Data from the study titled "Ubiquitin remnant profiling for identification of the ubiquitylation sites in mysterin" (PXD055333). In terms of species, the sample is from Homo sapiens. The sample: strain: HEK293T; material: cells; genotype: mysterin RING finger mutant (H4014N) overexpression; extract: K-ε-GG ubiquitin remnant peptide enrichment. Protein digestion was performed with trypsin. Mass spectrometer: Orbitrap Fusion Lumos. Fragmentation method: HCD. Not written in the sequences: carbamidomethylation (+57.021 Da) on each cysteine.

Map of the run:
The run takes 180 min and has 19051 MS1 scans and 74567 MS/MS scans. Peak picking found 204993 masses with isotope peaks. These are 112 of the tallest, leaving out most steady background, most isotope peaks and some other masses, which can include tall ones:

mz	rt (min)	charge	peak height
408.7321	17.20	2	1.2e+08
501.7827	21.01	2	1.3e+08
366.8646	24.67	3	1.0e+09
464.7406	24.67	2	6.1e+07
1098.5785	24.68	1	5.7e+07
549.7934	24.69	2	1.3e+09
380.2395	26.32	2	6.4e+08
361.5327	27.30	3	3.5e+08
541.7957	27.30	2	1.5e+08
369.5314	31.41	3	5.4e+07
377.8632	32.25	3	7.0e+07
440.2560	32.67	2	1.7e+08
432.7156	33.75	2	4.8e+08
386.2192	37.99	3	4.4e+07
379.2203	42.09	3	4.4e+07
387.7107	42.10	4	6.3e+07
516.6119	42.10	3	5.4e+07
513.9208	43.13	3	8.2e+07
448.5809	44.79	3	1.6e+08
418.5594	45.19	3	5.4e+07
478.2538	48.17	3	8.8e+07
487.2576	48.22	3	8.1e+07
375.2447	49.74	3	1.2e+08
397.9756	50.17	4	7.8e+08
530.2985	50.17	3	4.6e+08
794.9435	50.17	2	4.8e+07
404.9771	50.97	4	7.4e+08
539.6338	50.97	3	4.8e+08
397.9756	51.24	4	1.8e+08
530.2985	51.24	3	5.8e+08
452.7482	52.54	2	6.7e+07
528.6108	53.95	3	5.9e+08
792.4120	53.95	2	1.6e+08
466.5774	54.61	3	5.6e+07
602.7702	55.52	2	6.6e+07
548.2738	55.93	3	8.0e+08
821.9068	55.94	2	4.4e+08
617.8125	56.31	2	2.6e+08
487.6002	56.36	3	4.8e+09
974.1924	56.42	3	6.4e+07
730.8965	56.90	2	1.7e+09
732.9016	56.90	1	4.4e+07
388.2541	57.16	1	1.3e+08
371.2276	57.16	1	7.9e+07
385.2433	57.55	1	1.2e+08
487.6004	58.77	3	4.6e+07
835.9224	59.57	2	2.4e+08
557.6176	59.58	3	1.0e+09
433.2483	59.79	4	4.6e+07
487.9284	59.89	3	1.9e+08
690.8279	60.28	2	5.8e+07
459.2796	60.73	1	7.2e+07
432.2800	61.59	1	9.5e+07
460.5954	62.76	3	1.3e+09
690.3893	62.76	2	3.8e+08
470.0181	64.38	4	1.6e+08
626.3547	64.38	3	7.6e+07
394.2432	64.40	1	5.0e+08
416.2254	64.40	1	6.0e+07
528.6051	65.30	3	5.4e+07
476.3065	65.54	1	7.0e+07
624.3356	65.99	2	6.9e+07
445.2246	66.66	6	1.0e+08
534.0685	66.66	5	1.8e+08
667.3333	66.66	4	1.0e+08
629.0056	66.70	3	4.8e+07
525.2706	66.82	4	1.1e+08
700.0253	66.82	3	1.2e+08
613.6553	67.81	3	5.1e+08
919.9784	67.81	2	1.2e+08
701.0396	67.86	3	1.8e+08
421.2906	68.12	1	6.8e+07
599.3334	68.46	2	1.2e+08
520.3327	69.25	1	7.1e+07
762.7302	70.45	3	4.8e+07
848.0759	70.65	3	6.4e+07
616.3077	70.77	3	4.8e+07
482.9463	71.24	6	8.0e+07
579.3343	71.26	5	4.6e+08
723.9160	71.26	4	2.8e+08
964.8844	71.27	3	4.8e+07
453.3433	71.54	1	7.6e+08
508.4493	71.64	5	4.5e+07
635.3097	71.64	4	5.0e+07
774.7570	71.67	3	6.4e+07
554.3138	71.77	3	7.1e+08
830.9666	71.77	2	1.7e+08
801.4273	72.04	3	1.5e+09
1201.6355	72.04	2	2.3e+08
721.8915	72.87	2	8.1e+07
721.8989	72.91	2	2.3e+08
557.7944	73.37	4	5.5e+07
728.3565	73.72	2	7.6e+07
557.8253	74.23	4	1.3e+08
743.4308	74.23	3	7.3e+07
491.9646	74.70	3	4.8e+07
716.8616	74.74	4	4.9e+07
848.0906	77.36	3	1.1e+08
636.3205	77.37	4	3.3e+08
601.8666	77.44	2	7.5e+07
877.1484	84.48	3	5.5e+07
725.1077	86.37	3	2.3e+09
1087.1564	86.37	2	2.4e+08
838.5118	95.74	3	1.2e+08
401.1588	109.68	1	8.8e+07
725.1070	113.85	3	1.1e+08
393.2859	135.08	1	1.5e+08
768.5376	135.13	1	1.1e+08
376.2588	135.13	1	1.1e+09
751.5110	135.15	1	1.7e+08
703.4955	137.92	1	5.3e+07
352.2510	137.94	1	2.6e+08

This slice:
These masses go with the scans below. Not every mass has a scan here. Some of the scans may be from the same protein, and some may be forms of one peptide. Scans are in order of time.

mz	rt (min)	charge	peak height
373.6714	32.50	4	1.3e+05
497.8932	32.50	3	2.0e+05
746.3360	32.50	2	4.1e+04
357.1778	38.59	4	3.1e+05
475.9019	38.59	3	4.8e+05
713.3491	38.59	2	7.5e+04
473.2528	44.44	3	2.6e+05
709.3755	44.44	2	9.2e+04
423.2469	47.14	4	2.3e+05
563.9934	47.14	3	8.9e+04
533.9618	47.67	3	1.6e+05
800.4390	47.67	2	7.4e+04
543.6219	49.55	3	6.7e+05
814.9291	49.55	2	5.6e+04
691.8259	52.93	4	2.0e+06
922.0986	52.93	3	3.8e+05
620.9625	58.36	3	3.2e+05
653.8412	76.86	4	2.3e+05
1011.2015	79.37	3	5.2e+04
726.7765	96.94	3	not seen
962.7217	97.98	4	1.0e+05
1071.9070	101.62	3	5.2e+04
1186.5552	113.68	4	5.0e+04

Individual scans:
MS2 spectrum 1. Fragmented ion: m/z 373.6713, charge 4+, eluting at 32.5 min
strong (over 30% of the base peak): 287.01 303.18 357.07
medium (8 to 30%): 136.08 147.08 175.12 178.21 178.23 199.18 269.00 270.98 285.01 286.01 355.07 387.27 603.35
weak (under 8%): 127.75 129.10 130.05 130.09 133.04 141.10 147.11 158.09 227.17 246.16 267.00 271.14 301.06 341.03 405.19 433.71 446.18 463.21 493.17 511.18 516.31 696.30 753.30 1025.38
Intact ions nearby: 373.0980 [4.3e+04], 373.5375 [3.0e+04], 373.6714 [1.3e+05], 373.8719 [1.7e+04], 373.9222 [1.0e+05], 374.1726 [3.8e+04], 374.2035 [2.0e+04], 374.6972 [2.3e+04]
Top candidate: LK(+114.04)EHEDYCGAR (0.99)
Peak annotations: y1 +R at 175.12; y2 +A at 246.16; y3 +G at 303.18; y4 +C at 463.21; b6++ at 433.71; y1-NH3 at 158.09; y4-NH3 at 446.18; Imm-C(cam) at 133.04; Imm-Y at 136.08

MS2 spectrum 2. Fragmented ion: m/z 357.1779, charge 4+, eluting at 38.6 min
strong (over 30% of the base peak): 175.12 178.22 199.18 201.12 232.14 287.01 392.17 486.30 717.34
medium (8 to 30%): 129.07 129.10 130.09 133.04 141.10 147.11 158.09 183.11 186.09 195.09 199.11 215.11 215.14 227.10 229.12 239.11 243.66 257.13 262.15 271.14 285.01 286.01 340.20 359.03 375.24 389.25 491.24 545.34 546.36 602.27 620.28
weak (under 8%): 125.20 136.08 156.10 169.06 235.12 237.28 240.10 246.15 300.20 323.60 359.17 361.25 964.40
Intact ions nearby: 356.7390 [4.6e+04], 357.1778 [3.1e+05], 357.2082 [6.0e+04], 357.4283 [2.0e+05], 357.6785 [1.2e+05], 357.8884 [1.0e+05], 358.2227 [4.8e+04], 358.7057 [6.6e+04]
Top candidate: DLK(+114.04)THPEVCGR (0.99)
Peak annotations: y1 +R at 175.12; y2 +G at 232.14; y3 +C at 392.17; y4 +V at 491.24; y5 +E at 620.28; y6 +P at 717.34; y6++ at 359.17; b2 +DL at 229.12; y1-NH3 at 158.09; y2-NH3 at 215.11; y5-H2O at 602.27; a2 at 201.12; Imm-C(cam) at 133.04

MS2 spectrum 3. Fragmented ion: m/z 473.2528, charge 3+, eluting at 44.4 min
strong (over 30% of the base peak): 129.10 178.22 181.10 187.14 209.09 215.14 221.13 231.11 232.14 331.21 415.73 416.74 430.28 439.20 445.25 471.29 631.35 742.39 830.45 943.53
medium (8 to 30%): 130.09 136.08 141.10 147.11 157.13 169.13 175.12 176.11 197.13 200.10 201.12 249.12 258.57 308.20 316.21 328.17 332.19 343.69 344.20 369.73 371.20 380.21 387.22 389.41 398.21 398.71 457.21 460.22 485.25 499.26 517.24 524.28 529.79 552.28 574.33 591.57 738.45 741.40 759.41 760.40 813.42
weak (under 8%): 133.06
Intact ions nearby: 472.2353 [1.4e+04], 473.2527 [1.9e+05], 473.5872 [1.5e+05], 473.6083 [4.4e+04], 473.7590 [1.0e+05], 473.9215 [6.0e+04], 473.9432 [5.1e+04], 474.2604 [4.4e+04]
Top candidate: EPFTIAQGK(+114.04)GQK (0.99)
Peak annotations: y1 +K at 147.11; y3 +GQ at 332.19; y4 +K(+114.04) at 574.33; y5 +G at 631.35; y6 +Q at 759.41; y6++ at 380.21; y7 +A at 830.45; y7++ at 415.73; y8 +I at 943.53; y1-H2O at 129.10; y1-NH3 at 130.09; y6-NH3 at 742.39; y7-NH3 at 813.42; b2-H2O at 209.09; b4-H2O at 457.21; internal QGK(+114.04)G at 485.25

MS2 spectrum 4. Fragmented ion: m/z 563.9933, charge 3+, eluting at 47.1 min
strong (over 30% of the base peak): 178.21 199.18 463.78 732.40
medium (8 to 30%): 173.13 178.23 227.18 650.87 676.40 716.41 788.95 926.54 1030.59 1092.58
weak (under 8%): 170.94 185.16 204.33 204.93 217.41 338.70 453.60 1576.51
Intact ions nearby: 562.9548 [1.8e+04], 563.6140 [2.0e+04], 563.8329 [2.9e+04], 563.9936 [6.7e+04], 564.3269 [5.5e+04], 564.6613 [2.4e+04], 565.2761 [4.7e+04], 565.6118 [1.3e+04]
Top candidate: LLYNRPGTVSSLK(+114.04)K (0.85) / LLYNRPGTVSSLKK(+114.04) (0.05)
Peak annotations, taking the likeliest candidate: y5 at 676.40; y5++ at 338.70; y9 at 1030.59; y11++ +NR at 650.87; y12++ +Y at 732.40; y13++ +L at 788.95; b2 +LL at 227.18; a2 at 199.18

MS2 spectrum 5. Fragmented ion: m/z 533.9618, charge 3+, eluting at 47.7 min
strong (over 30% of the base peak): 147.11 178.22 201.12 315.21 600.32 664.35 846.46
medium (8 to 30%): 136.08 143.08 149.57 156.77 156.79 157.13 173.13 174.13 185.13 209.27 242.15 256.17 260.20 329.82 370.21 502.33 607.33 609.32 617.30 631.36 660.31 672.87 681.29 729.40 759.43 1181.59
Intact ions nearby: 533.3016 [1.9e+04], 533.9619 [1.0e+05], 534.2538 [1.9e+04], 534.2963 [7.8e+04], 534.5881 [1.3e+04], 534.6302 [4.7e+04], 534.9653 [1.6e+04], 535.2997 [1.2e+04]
Top candidate: AALQQK(+114.04)SQEELLK (0.99)
Peak annotations: y1 +K at 147.11; y2 +L at 260.20; y4 +EL at 502.33; y5 +E at 631.36; y6 +Q at 759.43; y7 +S at 846.46; y10++ +QQK(+114.04) at 672.87; y11++ +L at 729.40; b2 +AA at 143.08; b3 +L at 256.17; y9-NH3++ at 600.32; y10-NH3++ at 664.35; internal AL-CO at 157.13; internal AL at 185.13; internal LQ at 242.15; internal LQQ at 370.21

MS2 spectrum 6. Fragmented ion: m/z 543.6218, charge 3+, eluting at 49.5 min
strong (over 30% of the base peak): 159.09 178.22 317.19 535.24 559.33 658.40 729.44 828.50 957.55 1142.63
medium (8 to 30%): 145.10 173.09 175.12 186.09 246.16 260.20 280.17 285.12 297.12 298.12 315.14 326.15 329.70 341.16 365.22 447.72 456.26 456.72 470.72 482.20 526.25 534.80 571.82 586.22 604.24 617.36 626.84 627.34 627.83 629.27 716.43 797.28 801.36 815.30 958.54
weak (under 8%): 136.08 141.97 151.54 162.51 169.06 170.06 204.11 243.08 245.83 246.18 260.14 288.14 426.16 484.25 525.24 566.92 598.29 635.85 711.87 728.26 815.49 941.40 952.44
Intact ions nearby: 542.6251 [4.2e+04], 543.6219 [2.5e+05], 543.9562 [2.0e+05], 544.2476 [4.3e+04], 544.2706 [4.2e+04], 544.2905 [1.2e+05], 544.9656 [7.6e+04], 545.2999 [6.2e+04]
Top candidate: ATWQGQEVAVK(+114.04)AAR (0.99)
Peak annotations: y1 +R at 175.12; y2 +A at 246.16; y3 +A at 317.19; y4 +K(+114.04) at 559.33; y4++ at 280.17; y5 +V at 658.40; y5++ at 329.70; y6 +A at 729.44; y6++ at 365.22; y7 +V at 828.50; y8 +E at 957.55; y10 +GQ at 1142.63; y10++ at 571.82; y11++ +Q at 635.85; b2 +AT at 173.09; b7 at 801.36; y9-NH3++ at 534.80; y11-H2O++ at 626.84; b3-H2O at 341.16; a2 at 145.10; internal QG at 186.09; internal TW-CO at 260.14; internal TW at 288.14; Imm-W at 159.09; y11-H2O++ iso1 at 627.34

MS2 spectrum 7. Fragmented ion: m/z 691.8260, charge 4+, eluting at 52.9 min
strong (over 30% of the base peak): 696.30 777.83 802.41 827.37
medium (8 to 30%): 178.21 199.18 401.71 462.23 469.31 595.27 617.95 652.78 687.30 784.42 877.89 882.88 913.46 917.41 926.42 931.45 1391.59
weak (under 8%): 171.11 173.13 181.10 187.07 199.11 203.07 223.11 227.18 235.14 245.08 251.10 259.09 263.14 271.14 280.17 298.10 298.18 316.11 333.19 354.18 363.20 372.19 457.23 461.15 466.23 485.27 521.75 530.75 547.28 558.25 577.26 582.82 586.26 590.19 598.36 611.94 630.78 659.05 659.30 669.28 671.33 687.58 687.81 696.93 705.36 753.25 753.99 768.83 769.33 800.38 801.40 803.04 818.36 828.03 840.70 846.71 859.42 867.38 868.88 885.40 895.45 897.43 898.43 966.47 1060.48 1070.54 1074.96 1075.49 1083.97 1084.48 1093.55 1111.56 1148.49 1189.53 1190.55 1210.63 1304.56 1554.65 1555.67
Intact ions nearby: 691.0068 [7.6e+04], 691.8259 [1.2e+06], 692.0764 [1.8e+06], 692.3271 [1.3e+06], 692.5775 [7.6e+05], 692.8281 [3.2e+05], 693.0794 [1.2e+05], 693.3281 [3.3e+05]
Top candidate: LLK(+114.04)EGEEPTVYSDEEEPKDESAR (0.99)
Peak annotations: y3 +SAR at 333.19; y4 +E at 462.23; y5 +D at 577.26; y6 +K at 705.36; y7 +P at 802.41; y7++ at 401.71; y8 +E at 931.45; y8++ at 466.23; y9 +E at 1060.48; y9++ at 530.75; y10 +E at 1189.53; y10++ at 595.27; y11 +D at 1304.56; y11++ at 652.78; y12 +S at 1391.59; y12++ at 696.30; y13 +Y at 1554.65; y13++ at 777.83; y14++ +V at 827.37; y15++ +T at 877.89; y16++ +P at 926.42; y16+++ at 617.95; y19++ +GEE at 1083.97; y20++ +E at 1148.49; y21+++ +K(+114.04) at 846.71; b2 +LL at 227.18; b3 +K(+114.04) at 469.31; b4 +E at 598.36; b6 +GE at 784.42; b7 +E at 913.46; b9 +PT at 1111.56; b10 +V at 1210.63; y4-NH3++ at 223.11; y9-H2O++ at 521.75; y10-H2O++ at 586.26; y12-H2O++ at 687.30; y13-H2O++ at 768.83; y14-H2O++ at 818.36; y15-H2O++ at 868.88; y19-H2O++ at 1074.96; b7-H2O at 895.45; b9-H2O at 1093.55; b9-H2O++ at 547.28; a2 at 199.18; parent-NH3++++ at 687.58; internal PT-CO at 171.11; internal PT-H2O at 181.10; internal EG at 187.07; internal PT at 199.11; internal SD at 203.07; internal VY-CO at 235.14; internal DE at 245.08; internal YS at 251.10; internal EE at 259.09; internal VY at 263.14; internal PTV-H2O at 280.17; internal EGE-H2O at 298.10; internal PTV at 298.18; internal EGE at 316.11; internal K(+114.04)E-H2O at 354.18; internal K(+114.04)E at 372.19; internal SDEE at 461.15; internal K(+114.04)EGE at 558.25; y13-H2O++ iso1 at 769.33

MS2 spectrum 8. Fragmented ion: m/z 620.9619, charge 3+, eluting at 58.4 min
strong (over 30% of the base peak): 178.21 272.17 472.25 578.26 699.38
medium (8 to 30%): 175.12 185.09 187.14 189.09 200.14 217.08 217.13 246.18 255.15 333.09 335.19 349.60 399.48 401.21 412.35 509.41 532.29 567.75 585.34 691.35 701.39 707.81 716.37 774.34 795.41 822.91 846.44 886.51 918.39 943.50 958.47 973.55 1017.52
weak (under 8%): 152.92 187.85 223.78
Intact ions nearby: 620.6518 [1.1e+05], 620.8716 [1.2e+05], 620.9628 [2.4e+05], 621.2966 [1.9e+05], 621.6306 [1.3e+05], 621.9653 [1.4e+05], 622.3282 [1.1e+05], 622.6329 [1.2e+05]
Top candidate: SESQK(+114.04)EDPFNIAEPR (0.99)
Peak annotations: y1 +R at 175.12; y2 +P at 272.17; y3 +E at 401.21; y4 +A at 472.25; y5 +I at 585.34; y6 +N at 699.38; y7 +F at 846.44; y8 +P at 943.50; y13++ at 822.91; b2 +SE at 217.08; b7 at 918.39; y2-NH3 at 255.15; a2 at 189.09

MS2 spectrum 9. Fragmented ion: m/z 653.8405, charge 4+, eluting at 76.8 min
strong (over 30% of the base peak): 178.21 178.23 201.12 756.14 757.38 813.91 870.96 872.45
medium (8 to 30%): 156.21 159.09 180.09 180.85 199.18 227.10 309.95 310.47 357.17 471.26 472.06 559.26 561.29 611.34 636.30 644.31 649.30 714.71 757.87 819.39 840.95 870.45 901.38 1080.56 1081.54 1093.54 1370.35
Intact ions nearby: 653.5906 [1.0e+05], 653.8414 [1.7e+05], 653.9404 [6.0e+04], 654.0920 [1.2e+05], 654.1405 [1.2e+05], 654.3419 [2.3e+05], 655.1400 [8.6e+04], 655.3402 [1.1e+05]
Top candidate: DLK(+114.04)SSNILLLEKIEHDDICNK as its M+1 isotope (0.90)
Peak annotations: y5 at 649.30; y7 +HD at 901.38; y10++ +KIE at 636.30; y12++ +LE at 757.38; y13++ +L at 813.91; y14++ +L at 870.45; b3 +DLK(+114.04) at 471.26; b7 at 872.45; a2 at 201.12; y14++ iso1 at 870.96

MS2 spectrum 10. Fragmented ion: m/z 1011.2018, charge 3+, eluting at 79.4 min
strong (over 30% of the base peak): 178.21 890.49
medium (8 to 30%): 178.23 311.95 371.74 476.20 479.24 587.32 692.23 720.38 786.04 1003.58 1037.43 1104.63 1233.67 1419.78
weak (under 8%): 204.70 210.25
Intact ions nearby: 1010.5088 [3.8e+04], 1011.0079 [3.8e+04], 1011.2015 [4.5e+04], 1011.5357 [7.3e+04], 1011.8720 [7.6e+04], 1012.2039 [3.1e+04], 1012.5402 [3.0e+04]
Top candidate: SLSGK(+114.04)PSGSLGIVSNNSVETIGLLQSTSGK (0.90)
Peak annotations: y5 at 479.24; y7 +LQ at 720.38; y9 +GL at 890.49; y10 +I at 1003.58; y11 +T at 1104.63; y12 +E at 1233.67; y14 +SV at 1419.78; b5 at 587.32

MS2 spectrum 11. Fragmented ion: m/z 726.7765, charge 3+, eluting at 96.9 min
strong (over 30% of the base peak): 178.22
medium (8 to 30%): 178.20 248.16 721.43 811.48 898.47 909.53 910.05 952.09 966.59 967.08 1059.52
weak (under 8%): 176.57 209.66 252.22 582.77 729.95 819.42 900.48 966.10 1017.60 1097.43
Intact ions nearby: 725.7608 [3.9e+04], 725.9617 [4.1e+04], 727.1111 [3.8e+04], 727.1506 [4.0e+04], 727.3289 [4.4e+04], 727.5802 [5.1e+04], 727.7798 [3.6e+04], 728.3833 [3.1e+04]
Top candidate: RALAQYLLFLRLYPVLTK (0.60) / something unlisted (0.40)
Peak annotations: y2 +TK at 248.16; b12++ at 729.95; b13++ +Y at 811.48; b16++ +PVL at 966.10; y16-H2O++ at 967.08; b12-NH3++ at 721.43

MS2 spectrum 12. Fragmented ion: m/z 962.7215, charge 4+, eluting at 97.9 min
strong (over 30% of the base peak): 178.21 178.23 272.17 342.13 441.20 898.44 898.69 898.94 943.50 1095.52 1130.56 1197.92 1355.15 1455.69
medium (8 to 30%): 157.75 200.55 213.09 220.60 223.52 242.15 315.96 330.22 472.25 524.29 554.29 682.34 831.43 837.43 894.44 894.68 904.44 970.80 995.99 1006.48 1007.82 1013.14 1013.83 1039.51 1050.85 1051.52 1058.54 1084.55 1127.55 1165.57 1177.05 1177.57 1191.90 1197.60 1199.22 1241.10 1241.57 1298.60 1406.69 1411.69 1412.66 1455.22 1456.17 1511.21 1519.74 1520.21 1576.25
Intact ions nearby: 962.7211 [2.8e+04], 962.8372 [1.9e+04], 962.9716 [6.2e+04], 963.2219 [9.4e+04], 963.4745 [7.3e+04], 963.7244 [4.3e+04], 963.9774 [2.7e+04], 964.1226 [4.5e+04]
Relative to scan 8, this peptide measures about 1986.99 Da heavier. Shared peaks include scan 8's y2, y4 and y8.
Top candidate: SGIPDEVLQSILDQYSNKSESQK(+114.04)EDPFNIAEPR (0.50) / SGIPDEVLQSILDQYSNK(+114.04)SESQKEDPFNIAEPR (0.40)
Peak annotations, taking the likeliest candidate: y2 +PR at 272.17; y4 +AE at 472.25; y8 at 943.50; y9 +D at 1058.54; y18++ at 1095.52; y19++ +Y at 1177.05; y20++ +Q at 1241.10; y21++ +D at 1298.60; y22++ +L at 1355.15; y23++ +I at 1411.69; y24++ +S at 1455.22; y25+++ +Q at 1013.14; y26+++ +L at 1050.85; y30+++ at 1197.60; y30++++ at 898.44; y6-NH3 at 682.34; y11-NH3 at 1412.66; internal PDE at 342.13; internal PDEVL at 554.29; y30++++ iso1 at 898.69; y30++++ iso2 at 898.94

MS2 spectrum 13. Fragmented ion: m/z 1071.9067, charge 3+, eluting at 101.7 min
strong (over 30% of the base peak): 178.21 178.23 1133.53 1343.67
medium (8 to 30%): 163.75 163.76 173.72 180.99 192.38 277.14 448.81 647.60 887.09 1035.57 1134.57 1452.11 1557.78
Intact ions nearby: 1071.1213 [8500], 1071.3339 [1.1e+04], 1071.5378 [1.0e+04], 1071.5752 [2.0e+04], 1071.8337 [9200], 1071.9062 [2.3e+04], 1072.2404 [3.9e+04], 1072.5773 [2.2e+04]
Top candidate: GIDGLAVAYGVAVNK(+114.04)LTLPIPSTCPEPFAK as its M+1 isotope (0.60) / something unlisted (0.40)
Peak annotations: y10 at 1133.53; y12 +PI at 1343.67; y14 +TL at 1557.78

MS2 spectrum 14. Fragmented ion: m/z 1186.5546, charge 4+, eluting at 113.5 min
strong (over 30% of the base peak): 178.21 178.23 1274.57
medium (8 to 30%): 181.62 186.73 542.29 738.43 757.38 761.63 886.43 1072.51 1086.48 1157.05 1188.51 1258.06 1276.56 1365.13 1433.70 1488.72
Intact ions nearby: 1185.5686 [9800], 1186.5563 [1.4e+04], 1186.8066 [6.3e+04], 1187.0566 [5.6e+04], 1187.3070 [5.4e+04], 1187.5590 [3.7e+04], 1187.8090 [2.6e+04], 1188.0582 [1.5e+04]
Top candidate: GLATFCLDK(+114.04)EALKDEYDDLSDLTAAQQETLSDWESQFTFK (0.40) / GLATFCLDKEALK(+114.04)DEYDDLSDLTAAQQETLSDWESQFTFK (0.20) / something unlisted (0.40)
Peak annotations, taking the likeliest candidate: y4 at 542.29; y6 +SQ at 757.38; y7 +E at 886.43; y8 +W at 1072.51; y10 +SD at 1274.57; y12 +TL at 1488.72; b12 at 1433.70

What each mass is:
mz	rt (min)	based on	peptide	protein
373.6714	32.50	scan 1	LK(+114.04)EHEDYCGAR	TRAFD1
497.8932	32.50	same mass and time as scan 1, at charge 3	LK(+114.04)EHEDYCGAR	TRAFD1
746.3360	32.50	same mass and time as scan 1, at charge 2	LK(+114.04)EHEDYCGAR	TRAFD1
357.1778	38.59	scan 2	DLK(+114.04)THPEVCGR	TRAFD1
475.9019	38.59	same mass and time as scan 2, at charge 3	DLK(+114.04)THPEVCGR	TRAFD1
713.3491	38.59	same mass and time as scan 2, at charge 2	DLK(+114.04)THPEVCGR	TRAFD1
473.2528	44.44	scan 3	EPFTIAQGK(+114.04)GQK	DEK
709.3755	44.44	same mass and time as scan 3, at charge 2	EPFTIAQGK(+114.04)GQK	DEK
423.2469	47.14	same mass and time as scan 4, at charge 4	LLYNRPGTVSSLK(+114.04)K (site uncertain)	DEK
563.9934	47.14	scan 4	LLYNRPGTVSSLK(+114.04)K (site uncertain)	DEK
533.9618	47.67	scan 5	AALQQK(+114.04)SQEELLK	MAP3K21
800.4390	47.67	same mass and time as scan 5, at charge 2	AALQQK(+114.04)SQEELLK	MAP3K21
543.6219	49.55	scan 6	ATWQGQEVAVK(+114.04)AAR	MAP3K21
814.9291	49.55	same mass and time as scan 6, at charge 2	ATWQGQEVAVK(+114.04)AAR	MAP3K21
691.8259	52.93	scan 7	LLK(+114.04)EGEEPTVYSDEEEPKDESAR	PGRMC1
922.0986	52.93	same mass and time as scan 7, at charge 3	LLK(+114.04)EGEEPTVYSDEEEPKDESAR	PGRMC1
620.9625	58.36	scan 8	SESQK(+114.04)EDPFNIAEPR	ZNF281
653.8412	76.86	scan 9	DLK(+114.04)SSNILLLEKIEHDDICNK as its M+1 isotope	MAP3K21
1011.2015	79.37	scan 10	SLSGK(+114.04)PSGSLGIVSNNSVETIGLLQSTSGK	ZNF281
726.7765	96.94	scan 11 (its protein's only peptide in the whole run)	RALAQYLLFLRLYPVLTK (uncertain)	PXMP2, if the peptide is right (rests on one peptide)
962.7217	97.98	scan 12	SGIPDEVLQSILDQYSNKSESQK(+114.04)EDPFNIAEPR (site uncertain)	ZNF281
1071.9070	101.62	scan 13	GIDGLAVAYGVAVNK(+114.04)LTLPIPSTCPEPFAK as its M+1 isotope (uncertain)	MAP3K21, if the peptide is right
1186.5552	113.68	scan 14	GLATFCLDK(+114.04)EALKDEYDDLSDLTAAQQETLSDWESQFTFK (only a guess)	PGRMC1, if the peptide is right

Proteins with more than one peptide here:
- Scans 1 and 2: 2 peptides of TRAF-type zinc finger domain-containing protein 1 (TRAFD1, O14545). These scans cover residues 102-112 and 127-137 of its 582 residues.
- Scans 3 and 4: 2 peptides of Protein DEK (DEK, P35659). These scans cover residues 76-87 and 112-125 of its 375 residues.
- Scans 5, 6 and 9: 3 peptides of Mitogen-activated protein kinase kinase kinase 21 (MAP3K21, Q5TCX8). These scans cover residues 141-154, 263-283 and 449-461 of its 1036 residues. Scan 13 may belong here too.
- Scans 8, 10 and 12: 3 peptides of Zinc finger protein 281 (ZNF281, Q9Y2X9). These scans cover residues 494-523 and 600-632 of its 895 residues.